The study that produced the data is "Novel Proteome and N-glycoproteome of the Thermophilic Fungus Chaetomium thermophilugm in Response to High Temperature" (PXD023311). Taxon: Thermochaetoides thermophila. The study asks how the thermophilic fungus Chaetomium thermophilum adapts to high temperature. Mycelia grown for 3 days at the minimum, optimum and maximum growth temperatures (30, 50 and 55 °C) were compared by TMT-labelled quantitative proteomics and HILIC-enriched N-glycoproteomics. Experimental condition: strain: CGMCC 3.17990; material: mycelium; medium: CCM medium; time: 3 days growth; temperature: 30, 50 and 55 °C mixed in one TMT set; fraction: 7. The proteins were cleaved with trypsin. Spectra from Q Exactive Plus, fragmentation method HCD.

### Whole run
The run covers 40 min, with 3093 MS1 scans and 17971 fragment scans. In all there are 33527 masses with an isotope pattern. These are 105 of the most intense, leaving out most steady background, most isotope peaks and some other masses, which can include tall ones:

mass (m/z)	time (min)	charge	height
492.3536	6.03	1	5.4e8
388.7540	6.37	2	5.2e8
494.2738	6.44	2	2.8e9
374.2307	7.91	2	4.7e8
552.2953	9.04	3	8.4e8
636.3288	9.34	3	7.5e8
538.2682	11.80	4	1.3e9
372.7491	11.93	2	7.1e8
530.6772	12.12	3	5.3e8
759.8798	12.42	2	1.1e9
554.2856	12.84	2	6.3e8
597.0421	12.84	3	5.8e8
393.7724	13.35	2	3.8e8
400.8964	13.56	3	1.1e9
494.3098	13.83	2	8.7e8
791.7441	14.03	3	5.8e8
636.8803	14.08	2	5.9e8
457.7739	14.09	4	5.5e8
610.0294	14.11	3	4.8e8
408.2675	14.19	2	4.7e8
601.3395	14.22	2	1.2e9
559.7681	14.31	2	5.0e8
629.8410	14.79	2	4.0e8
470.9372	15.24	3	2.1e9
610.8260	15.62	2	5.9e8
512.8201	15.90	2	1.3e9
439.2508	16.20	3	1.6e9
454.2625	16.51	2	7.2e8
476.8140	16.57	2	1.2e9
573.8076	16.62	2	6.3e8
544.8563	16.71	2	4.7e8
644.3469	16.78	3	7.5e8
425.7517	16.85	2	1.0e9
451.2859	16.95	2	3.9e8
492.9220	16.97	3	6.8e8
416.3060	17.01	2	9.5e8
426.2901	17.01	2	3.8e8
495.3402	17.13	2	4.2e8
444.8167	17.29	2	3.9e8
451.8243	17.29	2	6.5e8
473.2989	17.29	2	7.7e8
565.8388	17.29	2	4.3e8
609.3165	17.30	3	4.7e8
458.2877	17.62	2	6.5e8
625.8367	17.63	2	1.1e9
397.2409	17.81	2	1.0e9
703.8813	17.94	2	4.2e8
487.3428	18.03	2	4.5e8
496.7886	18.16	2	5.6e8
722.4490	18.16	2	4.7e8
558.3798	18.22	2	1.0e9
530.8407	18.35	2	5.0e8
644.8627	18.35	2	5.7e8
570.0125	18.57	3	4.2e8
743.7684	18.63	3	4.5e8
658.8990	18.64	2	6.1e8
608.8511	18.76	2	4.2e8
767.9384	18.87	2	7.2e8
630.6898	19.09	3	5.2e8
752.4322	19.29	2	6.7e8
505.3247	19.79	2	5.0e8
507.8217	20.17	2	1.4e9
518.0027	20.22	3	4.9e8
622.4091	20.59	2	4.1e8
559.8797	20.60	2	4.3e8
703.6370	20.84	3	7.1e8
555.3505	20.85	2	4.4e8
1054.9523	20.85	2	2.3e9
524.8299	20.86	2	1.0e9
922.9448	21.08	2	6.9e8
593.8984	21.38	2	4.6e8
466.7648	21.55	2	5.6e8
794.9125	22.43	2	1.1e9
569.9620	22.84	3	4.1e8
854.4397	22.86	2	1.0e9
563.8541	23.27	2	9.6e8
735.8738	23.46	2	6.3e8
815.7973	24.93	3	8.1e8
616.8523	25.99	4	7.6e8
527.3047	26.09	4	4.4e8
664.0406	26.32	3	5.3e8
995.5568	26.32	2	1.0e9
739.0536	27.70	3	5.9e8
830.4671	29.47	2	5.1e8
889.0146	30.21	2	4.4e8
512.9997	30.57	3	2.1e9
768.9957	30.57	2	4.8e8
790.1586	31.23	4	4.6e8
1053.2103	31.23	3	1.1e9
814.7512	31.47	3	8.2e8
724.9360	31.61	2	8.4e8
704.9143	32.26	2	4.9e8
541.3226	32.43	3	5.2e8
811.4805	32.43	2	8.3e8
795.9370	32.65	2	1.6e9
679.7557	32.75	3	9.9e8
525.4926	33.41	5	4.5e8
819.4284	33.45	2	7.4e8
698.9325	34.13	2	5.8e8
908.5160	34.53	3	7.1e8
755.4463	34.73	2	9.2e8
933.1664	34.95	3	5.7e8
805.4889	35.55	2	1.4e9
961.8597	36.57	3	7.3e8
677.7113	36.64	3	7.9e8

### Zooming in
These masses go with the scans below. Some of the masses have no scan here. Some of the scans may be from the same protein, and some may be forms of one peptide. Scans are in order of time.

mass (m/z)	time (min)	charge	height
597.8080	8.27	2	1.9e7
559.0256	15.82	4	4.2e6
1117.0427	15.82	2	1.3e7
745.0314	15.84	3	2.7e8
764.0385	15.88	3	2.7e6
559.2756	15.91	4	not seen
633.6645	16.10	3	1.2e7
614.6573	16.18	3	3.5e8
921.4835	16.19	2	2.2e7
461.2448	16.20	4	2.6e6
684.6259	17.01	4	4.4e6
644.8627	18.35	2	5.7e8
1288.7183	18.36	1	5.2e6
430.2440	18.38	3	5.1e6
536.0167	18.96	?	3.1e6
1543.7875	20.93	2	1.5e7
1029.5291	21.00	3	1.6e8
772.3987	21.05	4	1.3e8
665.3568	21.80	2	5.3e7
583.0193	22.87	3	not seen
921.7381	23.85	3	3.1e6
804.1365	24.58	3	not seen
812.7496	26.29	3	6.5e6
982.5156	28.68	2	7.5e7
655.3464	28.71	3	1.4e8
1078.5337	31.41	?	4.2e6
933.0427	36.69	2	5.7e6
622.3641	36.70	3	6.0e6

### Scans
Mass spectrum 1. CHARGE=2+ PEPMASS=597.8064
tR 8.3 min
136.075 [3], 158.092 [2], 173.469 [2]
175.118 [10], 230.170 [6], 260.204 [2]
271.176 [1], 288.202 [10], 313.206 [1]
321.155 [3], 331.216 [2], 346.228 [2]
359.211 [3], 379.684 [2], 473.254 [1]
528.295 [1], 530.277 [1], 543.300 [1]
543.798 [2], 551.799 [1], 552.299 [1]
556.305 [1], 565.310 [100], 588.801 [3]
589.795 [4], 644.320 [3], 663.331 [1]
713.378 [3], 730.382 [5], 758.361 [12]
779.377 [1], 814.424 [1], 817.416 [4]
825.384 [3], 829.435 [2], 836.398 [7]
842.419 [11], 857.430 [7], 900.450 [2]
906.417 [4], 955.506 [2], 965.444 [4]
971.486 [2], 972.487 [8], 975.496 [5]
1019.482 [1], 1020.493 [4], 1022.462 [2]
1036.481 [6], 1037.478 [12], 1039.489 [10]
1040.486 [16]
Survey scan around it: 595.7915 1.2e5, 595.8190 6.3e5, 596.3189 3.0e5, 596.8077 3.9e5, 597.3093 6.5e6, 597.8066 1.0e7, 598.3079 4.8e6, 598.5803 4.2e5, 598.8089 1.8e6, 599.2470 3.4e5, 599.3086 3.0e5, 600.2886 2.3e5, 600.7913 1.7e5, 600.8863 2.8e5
Rank 1: [+229.1629]-EGGGNNVYR
Confidence: almost certain
Lower-ranked matches: nothing close
Matched peaks: 758.361 (b6); 175.118 (y1); 857.430 (b7); 836.398 (y8); 230.170 (cleaved tag); 1020.493 (b8); 321.155 (y2-NH3); 644.320 (b5); 359.211 (b1); 588.801 (precursor-H2O^2); 136.075 (Imm-Y); 829.435 (a7); 331.216 (a1); 158.092 (y1-NH3); 779.377 (y7); 473.254 (b3); 530.277 (b4)

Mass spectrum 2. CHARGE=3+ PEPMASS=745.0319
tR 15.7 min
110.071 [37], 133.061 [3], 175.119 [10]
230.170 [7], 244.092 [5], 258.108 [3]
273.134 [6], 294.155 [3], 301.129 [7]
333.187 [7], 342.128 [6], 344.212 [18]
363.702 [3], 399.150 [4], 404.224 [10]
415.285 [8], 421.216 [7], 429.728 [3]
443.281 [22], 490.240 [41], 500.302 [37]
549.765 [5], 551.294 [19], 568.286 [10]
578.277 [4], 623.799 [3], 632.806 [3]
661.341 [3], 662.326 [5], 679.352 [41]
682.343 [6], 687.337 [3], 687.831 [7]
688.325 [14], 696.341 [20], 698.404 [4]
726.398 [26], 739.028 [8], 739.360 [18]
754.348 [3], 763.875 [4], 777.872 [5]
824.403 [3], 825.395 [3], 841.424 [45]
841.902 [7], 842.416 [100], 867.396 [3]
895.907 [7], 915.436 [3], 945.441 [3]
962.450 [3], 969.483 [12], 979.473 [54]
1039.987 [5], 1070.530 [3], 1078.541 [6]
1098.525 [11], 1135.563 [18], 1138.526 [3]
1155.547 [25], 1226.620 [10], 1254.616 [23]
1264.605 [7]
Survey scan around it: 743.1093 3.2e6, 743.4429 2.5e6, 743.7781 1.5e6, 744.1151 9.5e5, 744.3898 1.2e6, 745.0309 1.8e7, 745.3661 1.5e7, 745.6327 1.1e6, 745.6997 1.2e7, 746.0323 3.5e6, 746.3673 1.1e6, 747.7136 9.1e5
Rank 1: [+229.1629]-NVGPEDQEGVHYQFAGTR
Confidence: almost certain
Lower-ranked matches: nothing close
Matched peaks: 842.416 (y7); 979.473 (y8); 841.424 (b6); 490.240 (y8^2); 679.352 (y6); 500.302 (b3); 110.071 (Imm-H); 726.398 (b5); 1155.547 (b9); 1254.616 (b10); 443.281 (b2); 696.341 (b11^2); 551.294 (y5); 739.360 (precursor-NH3^3); 1135.563 (y10); 344.212 (b1); 688.325 (y12-NH3^2); 969.483 (b7); 1098.525 (b8); 404.224 (y4); 568.286 (y10^2); 175.119 (y1); 1226.620 (a10); 739.028 (precursor-H2O^3); 415.285 (a2); 687.831 (b11-NH3^2); 230.170 (cleaved tag); 333.187 (y3); 841.902 (b13^2); 301.129 (HY internal); 1264.605 (y11); 895.907 (y16^2); 342.128 (PED internal); 1078.541 (y9); 273.134 (HY-CO internal); 777.872 (b12^2); 662.326 (y6-NH3); 244.092 (DQ internal); 399.150 (GPED internal); 698.404 (a5); 867.396 (y15^2); 754.348 (y13^2); 294.155 (GVH internal); 661.341 (y6-H2O); 687.337 (b11-H2O^2); 915.436 (b14^2); 1138.526 (b9-NH3); 825.395 (y7-NH3); 824.403 (b6-NH3); 1070.530 (a8); 632.806 (y11^2); 258.108 (QE internal); 945.441 (y17^2); 962.450 (y8-NH3); 623.799 (y11-H2O^2)

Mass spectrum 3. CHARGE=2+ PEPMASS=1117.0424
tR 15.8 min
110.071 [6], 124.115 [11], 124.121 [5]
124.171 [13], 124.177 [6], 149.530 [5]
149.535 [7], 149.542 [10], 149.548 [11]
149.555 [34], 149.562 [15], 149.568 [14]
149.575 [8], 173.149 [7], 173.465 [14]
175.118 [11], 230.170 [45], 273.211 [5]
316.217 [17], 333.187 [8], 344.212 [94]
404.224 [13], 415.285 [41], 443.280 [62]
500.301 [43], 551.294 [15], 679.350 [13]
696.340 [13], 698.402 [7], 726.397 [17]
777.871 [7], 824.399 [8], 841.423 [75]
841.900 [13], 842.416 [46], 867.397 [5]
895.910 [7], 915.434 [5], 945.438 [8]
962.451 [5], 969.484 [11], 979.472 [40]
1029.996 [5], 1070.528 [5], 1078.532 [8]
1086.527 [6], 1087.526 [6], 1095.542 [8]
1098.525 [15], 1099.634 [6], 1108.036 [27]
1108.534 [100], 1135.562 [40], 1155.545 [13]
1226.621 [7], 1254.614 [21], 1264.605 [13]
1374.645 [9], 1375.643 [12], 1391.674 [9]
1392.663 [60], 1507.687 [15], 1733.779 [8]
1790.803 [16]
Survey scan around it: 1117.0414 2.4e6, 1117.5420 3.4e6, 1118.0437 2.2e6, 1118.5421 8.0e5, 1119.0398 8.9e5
The same neutral mass as scan 2, at another charge and at about the same time. Shared peaks include that scan's y7, y8, y9, y10, y11, y15^2, y16^2 and y17^2.
Rank 1: [+229.1629]-NVGPEDQEGVHYQFAGTR
Confidence: almost certain
Lower-ranked matches: nothing close
Matched peaks: 1108.534 (precursor-NH3^2); 344.212 (b1); 841.423 (b6); 443.280 (b2); 1392.663 (y12); 842.416 (y7); 230.170 (cleaved tag); 500.301 (b3); 415.285 (a2); 979.472 (y8); 1135.562 (y10); 1108.036 (precursor-H2O^2); 1254.614 (b10); 726.397 (b5); 316.217 (a1); 1790.803 (y16); 1098.525 (b8); 1507.687 (y13); 551.294 (y5); 1155.545 (b9); 404.224 (y4); 696.340 (b11^2); 841.900 (b13^2); 679.350 (y6); 1264.605 (y11); 1375.643 (y12-NH3); 175.118 (y1); 969.484 (b7); 1391.674 (b11); 1374.645 (b11-NH3); 945.438 (y17^2); 1733.779 (y15); 333.187 (y3); 1078.532 (y9); 824.399 (b6-NH3); 777.871 (b12^2); 1226.621 (a10); 698.402 (a5); 895.910 (y16^2); 110.071 (Imm-H); 1029.996 (b17^2); 867.397 (y15^2); 962.451 (y8-NH3); 1070.528 (a8); 915.434 (b14^2)

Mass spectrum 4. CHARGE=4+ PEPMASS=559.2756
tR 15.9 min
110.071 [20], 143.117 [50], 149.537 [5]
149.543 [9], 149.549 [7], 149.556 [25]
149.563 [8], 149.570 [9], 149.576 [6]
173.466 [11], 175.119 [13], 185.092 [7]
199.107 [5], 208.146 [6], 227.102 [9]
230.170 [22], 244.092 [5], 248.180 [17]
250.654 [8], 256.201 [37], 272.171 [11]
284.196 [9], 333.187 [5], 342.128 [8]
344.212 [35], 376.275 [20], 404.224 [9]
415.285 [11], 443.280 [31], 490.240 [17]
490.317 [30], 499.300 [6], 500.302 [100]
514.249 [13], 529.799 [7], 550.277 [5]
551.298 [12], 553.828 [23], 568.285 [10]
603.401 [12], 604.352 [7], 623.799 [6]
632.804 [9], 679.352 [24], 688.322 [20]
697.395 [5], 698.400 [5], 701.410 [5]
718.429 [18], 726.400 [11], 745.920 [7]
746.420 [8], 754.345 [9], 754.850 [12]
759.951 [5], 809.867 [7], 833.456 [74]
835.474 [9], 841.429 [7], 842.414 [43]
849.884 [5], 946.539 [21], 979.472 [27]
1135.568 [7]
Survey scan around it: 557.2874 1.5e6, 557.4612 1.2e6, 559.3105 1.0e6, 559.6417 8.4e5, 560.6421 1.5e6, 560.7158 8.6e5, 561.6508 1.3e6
Rank 1: [+229.1629]-NVGPEDQEGVHYQFAGTR picked at isotope +1
Confidence: almost certain
Lower-ranked matches: nothing close
Matched peaks: 500.302 (b3); 842.414 (y7); 344.212 (b1); 443.280 (b2); 979.472 (y8); 679.352 (y6); 230.170 (cleaved tag); 688.322 (y12-NH3^2); 110.071 (Imm-H); 490.240 (y8^2); 175.119 (y1); 551.298 (y5); 754.850 (y13^2+i); 726.400 (b5); 415.285 (a2); 568.285 (y10^2); 404.224 (y4); 227.102 (PE internal); 632.804 (y11^2); 754.345 (y13^2); 342.128 (PED internal); 809.867 (y14-H2O^2); 841.429 (b6); 1135.568 (y10); 623.799 (y11-H2O^2); 333.187 (y3); 698.400 (a5); 244.092 (DQ internal); 199.107 (PE-CO internal)

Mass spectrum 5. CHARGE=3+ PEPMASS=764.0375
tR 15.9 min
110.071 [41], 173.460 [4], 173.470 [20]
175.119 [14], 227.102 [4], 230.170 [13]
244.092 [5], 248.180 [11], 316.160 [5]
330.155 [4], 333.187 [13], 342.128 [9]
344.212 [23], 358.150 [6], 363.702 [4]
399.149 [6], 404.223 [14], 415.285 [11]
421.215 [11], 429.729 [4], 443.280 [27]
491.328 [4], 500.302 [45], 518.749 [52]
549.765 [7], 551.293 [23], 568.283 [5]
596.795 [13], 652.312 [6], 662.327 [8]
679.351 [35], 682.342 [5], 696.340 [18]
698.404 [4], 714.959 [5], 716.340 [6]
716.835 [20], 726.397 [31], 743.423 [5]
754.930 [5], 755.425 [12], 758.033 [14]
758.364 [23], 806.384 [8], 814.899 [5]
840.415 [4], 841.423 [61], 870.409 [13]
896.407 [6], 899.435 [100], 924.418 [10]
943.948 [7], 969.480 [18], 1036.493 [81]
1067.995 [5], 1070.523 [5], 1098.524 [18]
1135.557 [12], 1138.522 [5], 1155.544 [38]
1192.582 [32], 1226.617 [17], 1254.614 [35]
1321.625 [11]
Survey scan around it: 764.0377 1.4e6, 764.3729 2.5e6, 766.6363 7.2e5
Rank 1: no reliable match

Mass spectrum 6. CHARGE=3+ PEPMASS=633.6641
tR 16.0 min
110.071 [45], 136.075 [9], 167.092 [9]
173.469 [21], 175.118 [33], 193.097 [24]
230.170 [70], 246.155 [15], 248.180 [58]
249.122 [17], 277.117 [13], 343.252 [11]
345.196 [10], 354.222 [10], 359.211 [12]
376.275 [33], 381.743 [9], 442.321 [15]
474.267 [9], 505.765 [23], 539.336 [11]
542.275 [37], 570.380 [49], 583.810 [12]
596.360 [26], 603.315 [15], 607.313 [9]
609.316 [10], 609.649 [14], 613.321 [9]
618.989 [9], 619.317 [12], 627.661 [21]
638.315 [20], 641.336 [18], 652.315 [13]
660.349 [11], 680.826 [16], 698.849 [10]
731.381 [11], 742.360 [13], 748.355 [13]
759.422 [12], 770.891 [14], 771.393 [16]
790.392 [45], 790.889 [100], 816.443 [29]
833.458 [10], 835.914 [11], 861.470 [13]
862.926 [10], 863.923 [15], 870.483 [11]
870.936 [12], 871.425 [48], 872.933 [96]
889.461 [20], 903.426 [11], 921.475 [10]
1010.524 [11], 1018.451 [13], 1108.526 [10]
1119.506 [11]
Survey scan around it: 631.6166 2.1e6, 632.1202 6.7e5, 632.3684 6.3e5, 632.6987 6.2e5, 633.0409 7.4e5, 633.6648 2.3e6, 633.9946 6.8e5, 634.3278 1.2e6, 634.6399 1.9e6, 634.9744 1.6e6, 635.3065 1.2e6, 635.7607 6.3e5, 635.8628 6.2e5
Rank 1: [+229.1629]-ELC[+57.0215]TGVH[+57.0215]GYGYK[+229.1629]
Confidence: highly likely
Lower-ranked matches: nothing close
Matched peaks: 230.170 (cleaved tag); 110.071 (Imm-H); 790.392 (b5); 542.275 (b7^2); 376.275 (y1); 816.443 (y5); 596.360 (y3); 505.765 (y6^2); 627.661 (precursor-H2O^3); 889.461 (b6); 771.393 (y11^2+i); 680.826 (b10^2); 770.891 (y11^2); 652.315 (b9^2); 861.470 (a6); 759.422 (y4); 583.810 (y8^2); 359.211 (b1); 539.336 (y2); 1010.524 (y6); 136.075 (Imm-Y)

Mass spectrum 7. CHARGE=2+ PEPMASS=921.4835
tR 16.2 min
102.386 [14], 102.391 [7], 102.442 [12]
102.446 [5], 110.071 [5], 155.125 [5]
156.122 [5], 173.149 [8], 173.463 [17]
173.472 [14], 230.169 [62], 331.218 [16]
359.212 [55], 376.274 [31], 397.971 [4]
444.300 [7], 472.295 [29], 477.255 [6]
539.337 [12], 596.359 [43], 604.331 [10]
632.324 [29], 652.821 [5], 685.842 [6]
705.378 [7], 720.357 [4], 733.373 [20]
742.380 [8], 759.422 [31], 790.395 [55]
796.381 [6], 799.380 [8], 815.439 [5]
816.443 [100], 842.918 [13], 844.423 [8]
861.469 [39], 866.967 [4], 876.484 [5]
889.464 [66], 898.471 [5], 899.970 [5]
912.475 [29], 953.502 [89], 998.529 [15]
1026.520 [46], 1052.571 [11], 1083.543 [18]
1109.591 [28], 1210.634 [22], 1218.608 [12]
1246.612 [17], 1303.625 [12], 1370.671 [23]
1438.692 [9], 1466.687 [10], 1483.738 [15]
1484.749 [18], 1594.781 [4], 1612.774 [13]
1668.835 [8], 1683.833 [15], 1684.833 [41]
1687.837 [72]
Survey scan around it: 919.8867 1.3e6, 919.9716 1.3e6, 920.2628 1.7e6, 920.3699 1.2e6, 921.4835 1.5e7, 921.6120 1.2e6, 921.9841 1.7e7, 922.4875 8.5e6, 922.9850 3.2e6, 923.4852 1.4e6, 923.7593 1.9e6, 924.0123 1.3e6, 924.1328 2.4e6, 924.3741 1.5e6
Relative to scan 6, this peptide measures about 57.02 Da lighter. The peaks in common include that scan's b1, b5, b6, y1, y2, y3, y4 and y5. Shifted by that mass, divided by the ion's charge: scan 6's y6 to 953.502, y6^2 to 477.255, y11^2 to 742.380.
Rank 1: [+229.1629]-ELC[+57.0215]TGVHGYGYK[+229.1629]
Confidence: almost certain
Lower-ranked matches: nothing close
Matched peaks: 816.443 (y5); 953.502 (y6); 889.464 (b6); 230.169 (cleaved tag); 359.212 (b1); 790.395 (b5); 1026.520 (b7); 596.359 (y3); 861.469 (a6); 376.274 (y1); 759.422 (y4); 632.324 (b3); 912.475 (precursor-H2O^2); 472.295 (b2); 1109.591 (y8); 1370.671 (y10); 1210.634 (y9); 733.373 (b4); 1083.543 (b8); 1246.612 (b9); 331.218 (a1); 998.529 (a7); 539.337 (y2); 1218.608 (a9); 1303.625 (b10); 1052.571 (y7); 1466.687 (b11); 604.331 (a3); 1438.692 (a11); 742.380 (y11^2); 705.378 (a4); 444.300 (a2); 685.842 (y10^2); 477.255 (y6^2); 110.071 (Imm-H)

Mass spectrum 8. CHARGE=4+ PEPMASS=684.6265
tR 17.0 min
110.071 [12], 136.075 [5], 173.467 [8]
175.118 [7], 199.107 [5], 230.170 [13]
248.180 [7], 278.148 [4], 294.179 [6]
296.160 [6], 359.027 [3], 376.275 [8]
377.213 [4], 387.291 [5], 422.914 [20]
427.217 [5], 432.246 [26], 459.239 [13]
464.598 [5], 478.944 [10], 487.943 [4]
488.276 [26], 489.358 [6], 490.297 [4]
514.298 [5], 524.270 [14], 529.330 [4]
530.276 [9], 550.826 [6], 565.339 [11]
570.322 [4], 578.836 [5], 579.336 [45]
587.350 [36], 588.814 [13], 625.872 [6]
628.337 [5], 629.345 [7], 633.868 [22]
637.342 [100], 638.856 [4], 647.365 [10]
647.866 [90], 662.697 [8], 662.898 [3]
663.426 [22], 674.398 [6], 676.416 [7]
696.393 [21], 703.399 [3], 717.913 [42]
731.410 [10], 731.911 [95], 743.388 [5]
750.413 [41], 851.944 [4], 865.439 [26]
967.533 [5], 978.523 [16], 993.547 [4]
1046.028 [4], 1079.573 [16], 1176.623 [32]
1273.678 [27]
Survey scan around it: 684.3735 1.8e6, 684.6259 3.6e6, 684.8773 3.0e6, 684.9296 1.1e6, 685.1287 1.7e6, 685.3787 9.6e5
Rank 1: [+229.1629]-NDAVNK[+229.1629]H[+57.0215]PAPPTIDYPLTTR
Confidence: highly likely
Lower-ranked matches: nothing close
Matched peaks: 637.342 (y11^2); 731.911 (b9^2); 647.866 (b7^2); 750.413 (y6); 587.350 (y5); 1176.623 (y10); 1273.678 (y11); 488.276 (b9^3); 865.439 (y7); 432.246 (b7^3); 696.393 (b8^2); 1079.573 (y9); 978.523 (y8); 524.270 (PPTID internal); 459.239 (b2); 230.170 (cleaved tag); 588.814 (y10^2); 110.071 (Imm-H); 530.276 (b3); 662.697 (b14^3); 629.345 (b4); 175.118 (y1); 294.179 (y5^2); 296.160 (PPT internal); 550.826 (b6^2); 464.598 (b8^3); 628.337 (y11-H2O^2); 427.217 (PTID internal); 743.388 (b5); 199.107 (PT internal); 136.075 (Imm-Y); 993.547 (b14^2); 638.856 (b7-H2O^2); 570.322 (y5-NH3); 278.148 (PPT-H2O internal); 490.297 (y4); 377.213 (y3)

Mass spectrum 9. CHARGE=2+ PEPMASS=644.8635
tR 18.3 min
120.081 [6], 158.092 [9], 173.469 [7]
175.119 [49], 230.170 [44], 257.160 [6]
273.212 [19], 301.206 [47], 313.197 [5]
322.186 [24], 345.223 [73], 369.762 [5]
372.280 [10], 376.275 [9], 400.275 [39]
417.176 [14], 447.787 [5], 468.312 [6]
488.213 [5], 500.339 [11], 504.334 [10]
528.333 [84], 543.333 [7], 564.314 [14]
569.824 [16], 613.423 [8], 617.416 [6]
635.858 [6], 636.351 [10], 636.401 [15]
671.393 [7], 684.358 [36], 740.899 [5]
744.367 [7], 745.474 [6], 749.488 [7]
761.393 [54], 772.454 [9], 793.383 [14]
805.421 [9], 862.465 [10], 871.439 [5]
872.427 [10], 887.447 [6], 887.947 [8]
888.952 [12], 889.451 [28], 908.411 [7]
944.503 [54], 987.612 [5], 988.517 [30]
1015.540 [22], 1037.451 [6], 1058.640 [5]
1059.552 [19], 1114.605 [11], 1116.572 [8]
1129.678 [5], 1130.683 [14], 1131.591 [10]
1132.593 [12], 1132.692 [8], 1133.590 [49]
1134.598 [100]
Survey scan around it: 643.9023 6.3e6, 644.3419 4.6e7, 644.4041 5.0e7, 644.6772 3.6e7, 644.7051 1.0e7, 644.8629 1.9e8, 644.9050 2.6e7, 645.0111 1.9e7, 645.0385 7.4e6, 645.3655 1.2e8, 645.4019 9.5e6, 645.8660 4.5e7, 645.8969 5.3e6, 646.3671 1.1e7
Rank 1: [+229.1629]-AVQPFGDAVR
Confidence: almost certain
Lower-ranked matches: nothing close
Matched peaks: 528.333 (b3); 345.223 (y3); 761.393 (y7); 944.503 (b7); 175.119 (y1); 301.206 (b1); 230.170 (cleaved tag); 400.275 (b2); 988.517 (y9); 889.451 (y8); 1015.540 (b8); 273.212 (a1); 417.176 (PFGD internal); 1114.605 (b9); 500.339 (a3); 372.280 (a2); 636.351 (precursor-NH3^2); 872.427 (y8-NH3); 158.092 (y1-NH3); 772.454 (b5); 744.367 (y7-NH3); 257.160 (y2-NH3); 120.081 (Imm-F); 635.858 (precursor-H2O^2); 871.439 (y8-H2O); 488.213 (PFGDA internal)

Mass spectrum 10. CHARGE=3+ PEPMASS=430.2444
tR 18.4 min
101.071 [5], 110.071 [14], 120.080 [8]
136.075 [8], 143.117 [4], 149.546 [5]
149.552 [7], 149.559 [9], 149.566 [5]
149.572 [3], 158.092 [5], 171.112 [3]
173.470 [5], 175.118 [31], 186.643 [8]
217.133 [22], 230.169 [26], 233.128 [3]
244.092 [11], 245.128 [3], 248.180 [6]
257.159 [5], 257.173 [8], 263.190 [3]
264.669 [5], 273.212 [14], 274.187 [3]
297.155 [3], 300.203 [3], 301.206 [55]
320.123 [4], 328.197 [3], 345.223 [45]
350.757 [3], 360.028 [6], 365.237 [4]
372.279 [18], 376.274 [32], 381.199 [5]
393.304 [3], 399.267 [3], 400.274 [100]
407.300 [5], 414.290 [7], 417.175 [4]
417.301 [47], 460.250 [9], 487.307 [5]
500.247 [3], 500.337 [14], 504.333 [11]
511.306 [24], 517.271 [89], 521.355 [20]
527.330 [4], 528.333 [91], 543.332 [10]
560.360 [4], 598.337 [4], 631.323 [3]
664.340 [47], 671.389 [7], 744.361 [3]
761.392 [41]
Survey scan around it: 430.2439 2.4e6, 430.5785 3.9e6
The same neutral mass as scan 9, at another charge and at about the same time. The peaks in common include that scan's b1, b2, b3, y1, y3 and y7.
Rank 1: [+229.1629]-AVQPFGDAVR
Confidence: almost certain
Lower-ranked matches: nothing close
Matched peaks: 400.274 (b2); 528.333 (b3); 517.271 (y5); 301.206 (b1); 664.340 (y6); 345.223 (y3); 761.392 (y7); 175.118 (y1); 230.169 (cleaved tag); 511.306 (b3-NH3); 217.133 (PF-CO internal); 372.279 (a2); 500.337 (a3); 273.212 (a1); 244.092 (GDA internal); 460.250 (y4); 120.080 (Imm-F); 158.092 (y1-NH3); 381.199 (y7^2); 257.159 (y2-NH3); 101.071 (Imm-Q); 320.123 (FGD internal); 143.117 (AV-CO internal); 417.175 (PFGD internal); 500.247 (y5-NH3); 274.187 (y2); 328.197 (y3-NH3); 744.361 (y7-NH3); 245.128 (PF internal); 171.112 (AV internal); 297.155 (y8^3)

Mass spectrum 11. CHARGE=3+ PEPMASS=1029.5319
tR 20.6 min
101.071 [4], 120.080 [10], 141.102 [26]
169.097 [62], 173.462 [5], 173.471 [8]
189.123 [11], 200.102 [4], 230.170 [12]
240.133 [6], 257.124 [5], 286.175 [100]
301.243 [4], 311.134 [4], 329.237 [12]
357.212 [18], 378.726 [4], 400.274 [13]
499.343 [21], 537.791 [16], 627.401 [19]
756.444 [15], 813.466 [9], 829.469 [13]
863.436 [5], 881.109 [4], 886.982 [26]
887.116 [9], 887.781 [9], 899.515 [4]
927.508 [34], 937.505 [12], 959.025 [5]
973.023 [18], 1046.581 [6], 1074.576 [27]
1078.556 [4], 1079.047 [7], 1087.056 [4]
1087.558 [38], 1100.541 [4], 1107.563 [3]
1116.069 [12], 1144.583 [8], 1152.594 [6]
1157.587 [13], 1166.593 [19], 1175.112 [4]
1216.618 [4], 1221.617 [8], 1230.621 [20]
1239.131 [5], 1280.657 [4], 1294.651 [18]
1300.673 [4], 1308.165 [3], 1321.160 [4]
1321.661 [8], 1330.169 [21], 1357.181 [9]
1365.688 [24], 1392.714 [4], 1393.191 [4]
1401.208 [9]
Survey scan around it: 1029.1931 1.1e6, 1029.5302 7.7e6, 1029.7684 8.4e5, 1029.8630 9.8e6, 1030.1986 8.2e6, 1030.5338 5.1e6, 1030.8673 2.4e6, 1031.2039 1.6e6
Rank 1: [+229.1629]-VAVQEGNFPEK[+229.1629]DTANN[+0.9840]GTQQAAAPAV
Confidence: highly likely
Lower-ranked matches: [+229.1629]-VAVQEGNFPEK[+229.1629]DTAN[+0.9840]NGTQQAAAPAV (less likely)
Same sequence; the site is what is uncertain.
Matched peaks (best match): 286.175 (y3); 169.097 (AP internal); 1087.558 (b16^2); 927.508 (b7); 1074.576 (b8); 886.982 (b12^2); 141.102 (AP-CO internal); 1365.688 (b22^2); 499.343 (b3); 1330.169 (b21^2); 1230.621 (b19^2); 627.401 (b4); 1166.593 (b18^2); 1294.651 (b20^2); 973.023 (b14^2); 357.212 (y4); 756.444 (b5); 1157.587 (b18-H2O^2); 829.469 (b11^2); 400.274 (b2); 937.505 (b13^2); 329.237 (b1); 230.170 (cleaved tag); 1116.069 (b17^2); 189.123 (y2); 120.080 (Imm-F); 1401.208 (b23^2); 1357.181 (b22-NH3^2); 813.466 (b6); 1321.661 (b21-NH3^2); 1221.617 (b19-H2O^2); 1079.047 (b16-NH3^2); 1046.581 (a8); 240.133 (AAP internal); 257.124 (QQ internal); 301.243 (a1); 1321.160 (b21-H2O^2); 1300.673 (b10); 899.515 (a7); 101.071 (Imm-Q); 200.102 (QA internal); 1078.556 (b16-H2O^2); 1107.563 (b17-NH3^2)

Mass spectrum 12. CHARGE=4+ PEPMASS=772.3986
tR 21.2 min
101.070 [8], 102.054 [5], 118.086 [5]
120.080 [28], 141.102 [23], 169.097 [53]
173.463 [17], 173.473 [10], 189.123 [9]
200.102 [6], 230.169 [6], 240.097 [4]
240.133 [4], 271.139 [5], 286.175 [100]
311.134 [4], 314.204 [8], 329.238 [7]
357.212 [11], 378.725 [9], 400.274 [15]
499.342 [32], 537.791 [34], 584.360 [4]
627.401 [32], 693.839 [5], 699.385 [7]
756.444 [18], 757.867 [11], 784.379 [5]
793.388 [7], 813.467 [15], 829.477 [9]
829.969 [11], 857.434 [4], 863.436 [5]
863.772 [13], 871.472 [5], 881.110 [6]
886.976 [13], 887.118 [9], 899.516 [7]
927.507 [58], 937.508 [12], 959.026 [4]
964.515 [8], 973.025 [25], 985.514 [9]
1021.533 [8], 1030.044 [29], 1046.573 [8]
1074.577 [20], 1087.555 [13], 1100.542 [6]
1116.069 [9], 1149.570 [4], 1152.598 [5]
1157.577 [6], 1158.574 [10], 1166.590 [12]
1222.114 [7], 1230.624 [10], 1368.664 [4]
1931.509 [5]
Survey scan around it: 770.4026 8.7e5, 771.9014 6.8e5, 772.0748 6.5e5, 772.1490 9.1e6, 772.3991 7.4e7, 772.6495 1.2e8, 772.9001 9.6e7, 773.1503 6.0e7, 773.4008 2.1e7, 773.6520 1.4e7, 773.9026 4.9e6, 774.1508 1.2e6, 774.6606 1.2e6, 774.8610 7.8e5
Same neutral mass as scan 11, in a different charge state. Shared peaks include scan 11's b14^2, b16^2, b17^2, b18^2, b19^2, y2, y3 and y4.
Rank 1: [+229.1629]-VAVQEGNFPEK[+229.1629]DTANN[+0.9840]GTQQAAAPAV
Confidence: highly likely
Lower-ranked matches: nothing close
Matched peaks: 286.175 (y3); 927.507 (b7); 169.097 (AP internal); 627.401 (b4); 499.342 (b3); 1030.044 (b15^2); 120.080 (Imm-F); 973.025 (b14^2); 141.102 (AP-CO internal); 1074.577 (b8); 756.444 (b5); 813.467 (b6); 400.274 (b2); 1087.555 (b16^2); 886.976 (b12^2); 1166.590 (b18^2); 937.508 (b13^2); 357.212 (y4); 1230.624 (b19^2); 829.477 (b11^2); 1116.069 (b17^2); 189.123 (y2); 1021.533 (b15-NH3^2); 964.515 (b14-NH3^2); 101.070 (Imm-Q); 1222.114 (b19-NH3^2); 699.385 (PEK[+229.1629]D internal); 329.238 (b1); 899.516 (a7); 1157.577 (b18-H2O^2); 230.169 (cleaved tag); 200.102 (QA internal); 271.139 (QAA internal); 102.054 (Imm-E); 871.472 (PEK[+229.1629]DTA internal); 118.086 (y1); 584.360 (PEK[+229.1629] internal); 240.133 (AAP internal)

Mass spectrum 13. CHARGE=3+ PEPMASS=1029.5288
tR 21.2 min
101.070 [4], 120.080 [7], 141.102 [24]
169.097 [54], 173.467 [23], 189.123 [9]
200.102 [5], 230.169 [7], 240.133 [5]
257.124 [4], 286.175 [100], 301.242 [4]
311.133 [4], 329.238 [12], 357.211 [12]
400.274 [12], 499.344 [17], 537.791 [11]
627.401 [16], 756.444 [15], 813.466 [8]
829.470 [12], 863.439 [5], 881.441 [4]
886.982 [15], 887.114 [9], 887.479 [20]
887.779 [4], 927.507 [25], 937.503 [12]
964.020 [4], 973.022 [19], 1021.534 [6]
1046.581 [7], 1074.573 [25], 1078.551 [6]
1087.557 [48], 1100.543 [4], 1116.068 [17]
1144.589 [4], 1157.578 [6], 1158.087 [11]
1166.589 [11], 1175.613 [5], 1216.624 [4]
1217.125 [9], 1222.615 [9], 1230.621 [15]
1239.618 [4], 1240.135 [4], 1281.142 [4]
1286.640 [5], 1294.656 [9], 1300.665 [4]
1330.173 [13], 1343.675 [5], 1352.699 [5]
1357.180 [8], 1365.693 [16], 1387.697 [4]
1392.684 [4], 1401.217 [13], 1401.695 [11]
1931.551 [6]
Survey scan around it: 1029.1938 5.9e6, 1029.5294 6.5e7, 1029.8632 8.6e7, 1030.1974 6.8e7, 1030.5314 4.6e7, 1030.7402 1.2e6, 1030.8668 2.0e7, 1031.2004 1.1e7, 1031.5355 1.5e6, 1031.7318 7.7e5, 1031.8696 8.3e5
Same neutral mass as scan 12, at another charge and at about the same time. Recurring here: that scan's b14^2, b16^2, b17^2, b18^2, b19^2, y2, y3 and y4.
Rank 1: [+229.1629]-VAVQEGNFPEK[+229.1629]DTANN[+0.9840]GTQQAAAPAV
Confidence: highly likely
Lower-ranked matches: [+229.1629]-VAVQEGNFPEK[+229.1629]DTAN[+0.9840]NGTQQAAAPAV (less likely)
Same sequence; the site is what is uncertain.
Matched peaks (best match): 286.175 (y3); 169.097 (AP internal); 1087.557 (b16^2); 1074.573 (b8); 927.507 (b7); 141.102 (AP-CO internal); 887.479 (b12^2+i); 973.022 (b14^2); 499.344 (b3); 1116.068 (b17^2); 627.401 (b4); 1365.693 (b22^2); 886.982 (b12^2); 756.444 (b5); 1230.621 (b19^2); 1401.217 (b23^2); 1330.173 (b21^2); 329.238 (b1); 357.211 (y4); 829.470 (b11^2); 937.503 (b13^2); 400.274 (b2); 1166.589 (b18^2); 1158.087 (b18-NH3^2); 1294.656 (b20^2); 189.123 (y2); 813.466 (b6); 1357.180 (b22-NH3^2); 230.169 (cleaved tag); 120.080 (Imm-F); 1046.581 (a8); 1078.551 (b16-H2O^2); 1021.534 (b15-NH3^2); 1157.578 (b18-H2O^2); 240.133 (AAP internal); 200.102 (QA internal); 1392.684 (b23-NH3^2); 257.124 (QQ internal); 1300.665 (b10); 964.020 (b14-H2O^2); 101.070 (Imm-Q); 301.242 (a1)

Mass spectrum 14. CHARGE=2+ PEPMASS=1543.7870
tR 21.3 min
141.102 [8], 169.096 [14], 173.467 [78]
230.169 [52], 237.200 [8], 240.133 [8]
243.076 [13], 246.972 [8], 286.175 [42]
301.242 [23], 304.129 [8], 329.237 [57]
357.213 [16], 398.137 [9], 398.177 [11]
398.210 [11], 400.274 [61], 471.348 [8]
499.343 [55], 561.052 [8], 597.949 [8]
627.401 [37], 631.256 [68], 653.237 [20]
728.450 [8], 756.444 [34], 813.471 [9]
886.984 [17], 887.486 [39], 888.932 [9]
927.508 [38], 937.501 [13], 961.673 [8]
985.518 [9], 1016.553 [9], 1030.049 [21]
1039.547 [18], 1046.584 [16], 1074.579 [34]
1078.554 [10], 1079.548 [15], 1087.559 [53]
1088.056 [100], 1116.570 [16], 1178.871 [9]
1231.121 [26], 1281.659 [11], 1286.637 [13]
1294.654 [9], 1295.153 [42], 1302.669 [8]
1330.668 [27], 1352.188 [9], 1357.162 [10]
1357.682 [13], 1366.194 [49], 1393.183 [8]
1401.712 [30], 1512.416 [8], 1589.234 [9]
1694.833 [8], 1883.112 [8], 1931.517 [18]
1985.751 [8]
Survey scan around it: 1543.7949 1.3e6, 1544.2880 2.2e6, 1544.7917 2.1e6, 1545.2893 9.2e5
The same neutral mass as scan 13, in a different charge state and at about the same time. The peaks in common include that scan's b6, b7, b8, b13^2, b16^2, b20^2, y3 and y4.
Rank 1: [+229.1629]-VAVQEGNFPEK[+229.1629]DTANN[+0.9840]GTQQAAAPAV
Confidence: almost certain
Lower-ranked matches: nothing close
Matched peaks: 1088.056 (b16^2+i); 400.274 (b2); 329.237 (b1); 499.343 (b3); 1087.559 (b16^2); 230.169 (cleaved tag); 286.175 (y3); 927.508 (b7); 627.401 (b4); 1074.579 (b8); 756.444 (b5); 301.242 (a1); 1030.049 (b15^2); 357.213 (y4); 1046.584 (a8); 937.501 (b13^2); 1357.162 (b22-NH3^2); 1078.554 (b16-H2O^2); 1294.654 (b20^2); 813.471 (b6); 471.348 (a3); 240.133 (AAP internal); 728.450 (a5)

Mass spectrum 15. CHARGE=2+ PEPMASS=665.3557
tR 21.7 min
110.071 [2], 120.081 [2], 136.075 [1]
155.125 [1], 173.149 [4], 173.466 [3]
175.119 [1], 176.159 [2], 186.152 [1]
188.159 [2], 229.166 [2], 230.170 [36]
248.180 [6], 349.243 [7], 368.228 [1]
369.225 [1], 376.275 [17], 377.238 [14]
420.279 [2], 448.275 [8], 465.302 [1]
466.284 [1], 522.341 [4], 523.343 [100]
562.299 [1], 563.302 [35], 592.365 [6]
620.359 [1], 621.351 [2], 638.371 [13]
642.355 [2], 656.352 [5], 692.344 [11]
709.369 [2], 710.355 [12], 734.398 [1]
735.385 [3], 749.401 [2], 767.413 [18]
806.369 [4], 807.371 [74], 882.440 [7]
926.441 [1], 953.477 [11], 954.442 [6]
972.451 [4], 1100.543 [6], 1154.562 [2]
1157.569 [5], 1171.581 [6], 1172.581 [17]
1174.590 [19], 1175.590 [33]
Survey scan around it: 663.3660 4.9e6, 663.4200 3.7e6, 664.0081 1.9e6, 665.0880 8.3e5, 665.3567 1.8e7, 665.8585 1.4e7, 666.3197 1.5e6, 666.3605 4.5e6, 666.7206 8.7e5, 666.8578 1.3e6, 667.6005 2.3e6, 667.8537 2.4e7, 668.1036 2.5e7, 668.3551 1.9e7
Rank 1: [+229.1629]-FADEN[+0.9840]FK[+229.1629]
Confidence: almost certain
Lower-ranked matches: nothing close
Matched peaks: 523.343 (y2); 807.371 (b5); 230.170 (cleaved tag); 563.302 (b3); 767.413 (y4); 376.275 (y1); 377.238 (b1); 638.371 (y3); 692.344 (b4); 953.477 (y6); 448.275 (b2); 882.440 (y5); 349.243 (a1); 954.442 (b6); 656.352 (precursor-H2O^2); 749.401 (y4-H2O); 420.279 (a2); 120.081 (Imm-F); 620.359 (y3-H2O); 926.441 (a6)

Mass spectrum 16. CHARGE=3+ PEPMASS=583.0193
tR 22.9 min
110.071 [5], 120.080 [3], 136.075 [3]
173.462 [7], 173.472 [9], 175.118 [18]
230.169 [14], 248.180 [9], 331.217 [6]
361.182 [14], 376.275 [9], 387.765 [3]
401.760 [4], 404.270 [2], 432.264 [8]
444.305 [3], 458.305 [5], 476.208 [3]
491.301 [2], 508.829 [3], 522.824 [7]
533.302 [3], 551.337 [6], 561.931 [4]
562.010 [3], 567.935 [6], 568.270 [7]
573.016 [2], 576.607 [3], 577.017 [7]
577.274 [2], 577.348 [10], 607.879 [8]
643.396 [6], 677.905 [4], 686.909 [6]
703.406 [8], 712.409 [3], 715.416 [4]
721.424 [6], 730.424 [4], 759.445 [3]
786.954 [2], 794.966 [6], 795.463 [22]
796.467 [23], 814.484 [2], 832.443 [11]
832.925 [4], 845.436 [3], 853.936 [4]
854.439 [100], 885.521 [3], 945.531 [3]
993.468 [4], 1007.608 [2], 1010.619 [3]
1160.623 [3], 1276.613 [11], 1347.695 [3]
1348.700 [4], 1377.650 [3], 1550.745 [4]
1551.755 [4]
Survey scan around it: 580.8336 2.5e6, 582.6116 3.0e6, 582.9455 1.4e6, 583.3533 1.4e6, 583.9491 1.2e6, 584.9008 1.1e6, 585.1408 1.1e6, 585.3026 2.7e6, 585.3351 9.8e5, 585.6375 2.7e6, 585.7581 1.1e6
Rank 1: [+229.1629]-K[+229.1629]NTLEGLASSIR
Confidence: almost certain
Lower-ranked matches: nothing close
Matched peaks: 175.118 (y1); 230.169 (cleaved tag); 832.443 (y8); 577.348 (precursor-NH3^3); 607.879 (b7^2); 703.406 (y7); 577.017 (precursor-H2O^3); 522.824 (b5^2); 721.424 (b10-H2O^2); 551.337 (b6^2); 643.396 (b8^2); 686.909 (b9^2); 458.305 (b4^2); 730.424 (b10^2); 401.760 (b3^2); 677.905 (b9-H2O^2); 945.531 (y9); 1160.623 (y11); 533.302 (y5)

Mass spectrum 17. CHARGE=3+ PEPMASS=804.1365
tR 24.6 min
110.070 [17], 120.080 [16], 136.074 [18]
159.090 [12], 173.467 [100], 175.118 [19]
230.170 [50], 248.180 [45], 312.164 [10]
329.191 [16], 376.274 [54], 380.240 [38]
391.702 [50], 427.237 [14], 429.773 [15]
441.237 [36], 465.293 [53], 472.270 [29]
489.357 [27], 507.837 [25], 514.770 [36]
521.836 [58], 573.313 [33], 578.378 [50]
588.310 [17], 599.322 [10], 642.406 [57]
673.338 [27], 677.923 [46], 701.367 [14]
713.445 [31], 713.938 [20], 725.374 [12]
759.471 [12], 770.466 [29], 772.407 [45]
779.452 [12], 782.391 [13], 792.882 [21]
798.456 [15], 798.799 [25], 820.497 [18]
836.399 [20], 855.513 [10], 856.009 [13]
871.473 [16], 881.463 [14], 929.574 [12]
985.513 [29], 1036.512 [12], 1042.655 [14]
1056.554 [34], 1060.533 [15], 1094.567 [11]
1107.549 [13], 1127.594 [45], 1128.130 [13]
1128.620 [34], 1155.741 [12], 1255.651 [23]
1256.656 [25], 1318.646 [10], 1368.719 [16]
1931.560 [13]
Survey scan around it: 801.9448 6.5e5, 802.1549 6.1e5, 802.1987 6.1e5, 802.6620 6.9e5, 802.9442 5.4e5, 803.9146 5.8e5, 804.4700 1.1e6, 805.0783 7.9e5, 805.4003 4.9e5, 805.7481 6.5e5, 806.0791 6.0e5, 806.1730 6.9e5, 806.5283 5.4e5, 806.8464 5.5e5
Rank 1: [+229.1629]-GK[+229.1629]DVAILQAANVAQPFPGR
Confidence: almost certain
Lower-ranked matches: nothing close
Matched peaks: 521.836 (b6^2); 642.406 (b8^2); 465.293 (b5^2); 578.378 (b7^2); 230.170 (cleaved tag); 677.923 (b9^2); 772.407 (y7); 1127.594 (y11); 380.240 (b3^2); 1056.554 (y10); 573.313 (y5); 713.445 (b10^2); 985.513 (y9); 770.466 (b11^2); 1256.656 (y12+i); 1255.651 (y12); 175.118 (y1); 1368.719 (y13); 120.080 (Imm-F); 329.191 (y3); 871.473 (y8); 429.773 (b4^2); 798.456 (precursor-NH3^3); 701.367 (y6); 1042.655 (b6); 856.009 (b13^2+i); 1155.741 (b7); 929.574 (b5); 759.471 (b3); 855.513 (b13^2); 312.164 (y3-NH3)

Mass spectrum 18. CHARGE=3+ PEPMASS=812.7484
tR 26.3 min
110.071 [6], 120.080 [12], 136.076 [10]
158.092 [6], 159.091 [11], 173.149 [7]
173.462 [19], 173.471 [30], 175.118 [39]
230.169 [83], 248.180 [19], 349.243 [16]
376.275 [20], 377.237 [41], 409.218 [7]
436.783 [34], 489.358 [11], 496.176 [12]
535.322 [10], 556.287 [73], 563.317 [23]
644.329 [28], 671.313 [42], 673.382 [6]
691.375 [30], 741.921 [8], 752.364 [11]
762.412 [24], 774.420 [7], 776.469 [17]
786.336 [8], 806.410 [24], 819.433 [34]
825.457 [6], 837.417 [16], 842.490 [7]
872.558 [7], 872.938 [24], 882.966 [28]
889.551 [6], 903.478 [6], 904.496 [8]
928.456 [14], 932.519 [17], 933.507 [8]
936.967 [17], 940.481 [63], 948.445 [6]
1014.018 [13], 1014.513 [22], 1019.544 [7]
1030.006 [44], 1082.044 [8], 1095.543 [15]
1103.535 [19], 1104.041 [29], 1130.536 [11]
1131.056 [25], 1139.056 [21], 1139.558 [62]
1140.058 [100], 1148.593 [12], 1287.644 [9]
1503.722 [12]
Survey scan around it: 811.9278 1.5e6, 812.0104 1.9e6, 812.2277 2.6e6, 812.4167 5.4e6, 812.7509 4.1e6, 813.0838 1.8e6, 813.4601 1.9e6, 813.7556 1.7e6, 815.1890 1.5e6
Rank 1: [+229.1629]-FWQAGISEGSK[+229.1629]DDFYAR picked at isotope +1
Confidence: almost certain
Lower-ranked matches: nothing close
Matched peaks: 230.169 (cleaved tag); 556.287 (y4); 940.481 (b13^2); 1030.006 (y16^2); 671.313 (y5); 377.237 (b1); 175.118 (y1); 819.433 (b5); 691.375 (b3); 644.329 (y9^2); 882.966 (b12^2); 1131.056 (b16^2); 806.410 (precursor-H2O^3); 872.938 (y14^2); 762.412 (b4); 563.317 (b2); 1014.513 (b14^2+i); 932.519 (b6); 936.967 (y15^2); 837.417 (y13^2); 349.243 (a1); 1095.543 (b15^2); 928.456 (y15-NH3^2); 1014.018 (b14^2); 1148.593 (b8); 1503.722 (y11); 120.080 (Imm-F); 752.364 (y11^2); 159.091 (Imm-W); 535.322 (a2); 136.076 (Imm-Y); 1287.644 (y9); 786.336 (y6); 409.218 (y3); 1019.544 (b7); 825.457 (b11^2); 158.092 (y1-NH3)

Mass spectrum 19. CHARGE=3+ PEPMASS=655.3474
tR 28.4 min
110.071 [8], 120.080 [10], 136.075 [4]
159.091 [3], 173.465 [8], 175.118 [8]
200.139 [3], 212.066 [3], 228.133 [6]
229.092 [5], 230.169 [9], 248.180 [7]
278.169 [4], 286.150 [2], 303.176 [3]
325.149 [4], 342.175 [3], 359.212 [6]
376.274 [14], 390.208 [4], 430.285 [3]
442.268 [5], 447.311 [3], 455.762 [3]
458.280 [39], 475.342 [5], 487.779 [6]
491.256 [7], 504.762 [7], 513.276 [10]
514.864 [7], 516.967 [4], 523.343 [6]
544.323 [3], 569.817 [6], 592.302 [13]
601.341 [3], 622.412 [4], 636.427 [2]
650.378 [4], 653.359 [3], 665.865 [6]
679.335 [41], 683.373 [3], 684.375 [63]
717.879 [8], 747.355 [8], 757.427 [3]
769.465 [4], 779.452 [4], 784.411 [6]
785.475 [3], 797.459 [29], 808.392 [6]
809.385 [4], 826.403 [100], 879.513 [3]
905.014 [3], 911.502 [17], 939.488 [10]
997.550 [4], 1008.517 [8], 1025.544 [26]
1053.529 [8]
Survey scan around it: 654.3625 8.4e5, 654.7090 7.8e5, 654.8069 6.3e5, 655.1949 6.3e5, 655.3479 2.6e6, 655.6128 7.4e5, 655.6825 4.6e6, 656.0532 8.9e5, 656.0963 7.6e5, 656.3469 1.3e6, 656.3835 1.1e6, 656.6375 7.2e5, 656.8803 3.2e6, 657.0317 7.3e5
Rank 1: [+229.1629]-EVPELNNIFSTTSQR
Confidence: almost certain
Lower-ranked matches: nothing close
Matched peaks: 826.403 (y7); 684.375 (b4); 679.335 (y6); 458.280 (b2); 797.459 (b5); 1025.544 (b7); 911.502 (b6); 592.302 (y5); 120.080 (Imm-F); 939.488 (y8); 230.169 (cleaved tag); 1008.517 (b7-NH3); 175.118 (y1); 1053.529 (y9); 491.256 (y4); 228.133 (LN internal); 359.212 (b1); 808.392 (y7-H2O); 229.092 (NN internal); 390.208 (y3); 997.550 (a7); 769.465 (a5); 779.452 (b5-H2O); 430.285 (a2); 342.175 (LNN internal); 200.139 (LN-CO internal); 303.176 (y2); 286.150 (y2-NH3)

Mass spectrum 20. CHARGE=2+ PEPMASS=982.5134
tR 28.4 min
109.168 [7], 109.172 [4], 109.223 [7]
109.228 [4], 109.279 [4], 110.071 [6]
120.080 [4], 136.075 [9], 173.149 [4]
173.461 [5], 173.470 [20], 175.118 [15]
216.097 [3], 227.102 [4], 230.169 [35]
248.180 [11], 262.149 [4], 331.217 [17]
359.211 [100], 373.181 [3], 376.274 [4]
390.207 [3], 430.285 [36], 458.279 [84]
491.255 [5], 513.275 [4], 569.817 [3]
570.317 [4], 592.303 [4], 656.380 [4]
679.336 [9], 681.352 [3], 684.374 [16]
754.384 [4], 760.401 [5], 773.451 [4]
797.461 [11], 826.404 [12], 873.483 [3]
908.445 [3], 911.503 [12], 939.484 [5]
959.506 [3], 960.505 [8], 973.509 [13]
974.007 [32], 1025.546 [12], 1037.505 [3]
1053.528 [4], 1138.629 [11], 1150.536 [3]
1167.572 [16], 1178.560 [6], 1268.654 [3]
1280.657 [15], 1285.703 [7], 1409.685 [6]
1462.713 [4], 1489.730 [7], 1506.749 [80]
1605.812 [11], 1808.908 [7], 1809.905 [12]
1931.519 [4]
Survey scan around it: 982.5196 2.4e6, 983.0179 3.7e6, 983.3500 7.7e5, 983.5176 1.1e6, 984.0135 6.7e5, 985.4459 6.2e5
Same neutral mass as scan 19, at another charge and at about the same time. Recurring here: that scan's y1, y3, y4, y5, y6, y7, y8 and y9.
Rank 1: [+229.1629]-EVPELNNIFSTTSQR
Confidence: almost certain
Lower-ranked matches: nothing close
Matched peaks: 359.211 (b1); 458.279 (b2); 1506.749 (y13); 430.285 (a2); 230.169 (cleaved tag); 974.007 (precursor-NH3^2); 331.217 (a1); 684.374 (b4); 1167.572 (y10); 175.118 (y1); 1280.657 (y11); 973.509 (precursor-H2O^2); 826.404 (y7); 1025.546 (b7); 911.503 (b6); 1138.629 (b8); 797.461 (b5); 1605.812 (y14); 679.336 (y6); 1489.730 (y13-NH3); 1285.703 (b9); 1409.685 (y12); 939.484 (y8); 491.255 (y4); 592.303 (y5); 1053.528 (y9); 227.102 (PE internal); 120.080 (Imm-F); 656.380 (a4); 390.207 (y3); 681.352 (PELNNI internal); 1268.654 (b9-NH3); 1150.536 (y10-NH3); 373.181 (y3-NH3); 216.097 (SQ internal)

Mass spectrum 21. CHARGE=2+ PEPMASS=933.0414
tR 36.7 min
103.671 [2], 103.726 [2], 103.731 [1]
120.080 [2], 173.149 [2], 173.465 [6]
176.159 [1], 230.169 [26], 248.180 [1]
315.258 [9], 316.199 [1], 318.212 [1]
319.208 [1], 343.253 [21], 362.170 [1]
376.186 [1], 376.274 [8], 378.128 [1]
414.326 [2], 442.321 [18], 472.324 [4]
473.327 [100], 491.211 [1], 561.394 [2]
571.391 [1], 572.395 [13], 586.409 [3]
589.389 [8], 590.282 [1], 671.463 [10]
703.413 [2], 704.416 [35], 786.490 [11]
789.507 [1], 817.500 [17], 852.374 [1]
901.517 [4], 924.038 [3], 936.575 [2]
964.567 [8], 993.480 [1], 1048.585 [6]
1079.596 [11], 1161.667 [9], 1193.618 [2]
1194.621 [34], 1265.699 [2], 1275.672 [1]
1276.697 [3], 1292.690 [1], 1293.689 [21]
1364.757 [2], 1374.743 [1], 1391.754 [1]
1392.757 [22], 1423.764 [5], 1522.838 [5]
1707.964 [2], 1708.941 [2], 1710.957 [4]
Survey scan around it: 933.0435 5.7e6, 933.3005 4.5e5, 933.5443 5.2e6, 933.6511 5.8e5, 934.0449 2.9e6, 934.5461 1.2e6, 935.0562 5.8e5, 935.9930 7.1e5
Rank 1: [+229.1629]-IVFN[+0.9840]LFDDVVPK[+229.1629]
Confidence: almost certain
Lower-ranked matches: nothing close
Matched peaks: 473.327 (y2); 704.416 (b4); 1194.621 (b8); 230.169 (cleaved tag); 1392.757 (b10); 343.253 (b1); 1293.689 (b9); 442.321 (b2); 817.500 (b5); 572.395 (y3); 1079.596 (b7); 786.490 (y5); 671.463 (y4); 1161.667 (y8); 315.258 (a1); 964.567 (b6); 376.274 (y1); 589.389 (b3); 1048.585 (y7); 1423.764 (y10); 1522.838 (y11); 901.517 (y6); 924.038 (precursor-H2O^2); 1276.697 (y9); 1265.699 (a9); 120.080 (Imm-F); 414.326 (a2); 561.394 (a3); 1364.757 (a10); 936.575 (a6); 362.170 (VFN[+0.9840] internal); 378.128 (FDD internal); 1275.672 (b9-H2O); 1374.743 (b10-H2O); 491.211 (N[+0.9840]LFD internal); 376.186 (FN[+0.9840]L internal); 789.507 (a5)

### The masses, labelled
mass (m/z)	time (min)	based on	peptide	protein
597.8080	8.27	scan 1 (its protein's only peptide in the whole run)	[+229.1629]-EGGGNNVYR	Glutathione synthetase (G0S540) (rests on one peptide)
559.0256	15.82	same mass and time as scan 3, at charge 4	[+229.1629]-NVGPEDQEGVHYQFAGTR	nitric oxide dioxygenase (G0S336)
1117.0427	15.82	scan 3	[+229.1629]-NVGPEDQEGVHYQFAGTR	nitric oxide dioxygenase (G0S336)
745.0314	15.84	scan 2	[+229.1629]-NVGPEDQEGVHYQFAGTR	nitric oxide dioxygenase (G0S336)
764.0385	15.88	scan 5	unlabelled	-
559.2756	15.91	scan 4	[+229.1629]-NVGPEDQEGVHYQFAGTR picked at isotope +1	nitric oxide dioxygenase (G0S336)
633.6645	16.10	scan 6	[+229.1629]-ELC[+57.0215]TGVH[+57.0215]GYGYK[+229.1629]	Peptidyl-prolyl cis-trans isomerase (G0SBZ8)
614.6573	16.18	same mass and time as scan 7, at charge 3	[+229.1629]-ELC[+57.0215]TGVHGYGYK[+229.1629]	Peptidyl-prolyl cis-trans isomerase (G0SBZ8)
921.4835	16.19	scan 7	[+229.1629]-ELC[+57.0215]TGVHGYGYK[+229.1629]	Peptidyl-prolyl cis-trans isomerase (G0SBZ8)
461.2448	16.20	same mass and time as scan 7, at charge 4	[+229.1629]-ELC[+57.0215]TGVHGYGYK[+229.1629]	Peptidyl-prolyl cis-trans isomerase (G0SBZ8)
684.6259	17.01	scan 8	[+229.1629]-NDAVNK[+229.1629]H[+57.0215]PAPPTIDYPLTTR	Uncharacterized protein (G0S1G8)
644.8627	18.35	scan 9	[+229.1629]-AVQPFGDAVR	nitric oxide dioxygenase (G0S336)
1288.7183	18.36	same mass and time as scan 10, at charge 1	[+229.1629]-AVQPFGDAVR	nitric oxide dioxygenase (G0S336)
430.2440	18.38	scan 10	[+229.1629]-AVQPFGDAVR	nitric oxide dioxygenase (G0S336)
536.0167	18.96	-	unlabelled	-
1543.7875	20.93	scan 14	[+229.1629]-VAVQEGNFPEK[+229.1629]DTANN[+0.9840]GTQQAAAPAV	Uncharacterized protein (G0S1G8)
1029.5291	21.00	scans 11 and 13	[+229.1629]-VAVQEGNFPEK[+229.1629]DTANN[+0.9840]GTQQAAAPAV (site uncertain)	Uncharacterized protein (G0S1G8)
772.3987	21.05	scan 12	[+229.1629]-VAVQEGNFPEK[+229.1629]DTANN[+0.9840]GTQQAAAPAV	Uncharacterized protein (G0S1G8)
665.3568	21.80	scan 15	[+229.1629]-FADEN[+0.9840]FK[+229.1629]	Peptidyl-prolyl cis-trans isomerase (G0SBZ8)
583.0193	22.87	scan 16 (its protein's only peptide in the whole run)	[+229.1629]-K[+229.1629]NTLEGLASSIR	Importin N-terminal domain-containing protein (G0SB02) (rests on one peptide)
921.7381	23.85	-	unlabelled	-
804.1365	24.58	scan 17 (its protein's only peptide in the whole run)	[+229.1629]-GK[+229.1629]DVAILQAANVAQPFPGR	Carboxylic ester hydrolase (G0S0A6) (rests on one peptide)
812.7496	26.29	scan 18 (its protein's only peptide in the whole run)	[+229.1629]-FWQAGISEGSK[+229.1629]DDFYAR picked at isotope +1	Importin N-terminal domain-containing protein (G0SB02) (rests on one peptide)
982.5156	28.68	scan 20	[+229.1629]-EVPELNNIFSTTSQR	nitric oxide dioxygenase (G0S336)
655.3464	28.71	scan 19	[+229.1629]-EVPELNNIFSTTSQR	nitric oxide dioxygenase (G0S336)
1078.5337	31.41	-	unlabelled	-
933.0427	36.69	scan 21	[+229.1629]-IVFN[+0.9840]LFDDVVPK[+229.1629]	Peptidyl-prolyl cis-trans isomerase (G0SBZ8)
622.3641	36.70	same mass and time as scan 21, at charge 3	[+229.1629]-IVFN[+0.9840]LFDDVVPK[+229.1629]	Peptidyl-prolyl cis-trans isomerase (G0SBZ8)

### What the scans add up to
- Scans 2, 3, 4, 9, 10, 19 and 20: 3 peptides of nitric oxide dioxygenase (CTHT_0019520, G0S336, Chaetomium thermophilum). These scans cover residues 38-52, 318-327 and 344-361 of its 421 residues.
- Scans 6, 7, 15 and 21: 3 peptides of Peptidyl-prolyl cis-trans isomerase (CTHT_0055370, G0SBZ8, Chaetomium thermophilum). These scans cover residues 81-92, 99-110 and 144-150 of its 230 residues.
- Scans 8, 11, 12, 13 and 14: 2 peptides of Uncharacterized protein (CTHT_0013550, G0S1G8, Chaetomium thermophilum). These scans cover residues 8-27 and 266-291 of its 291 residues.
- Scans 16 and 18: 2 peptides of Importin N-terminal domain-containing protein (CTHT_0048410, G0SB02, Chaetomium thermophilum). These scans cover residues 847-863 and 868-879 of its 1283 residues.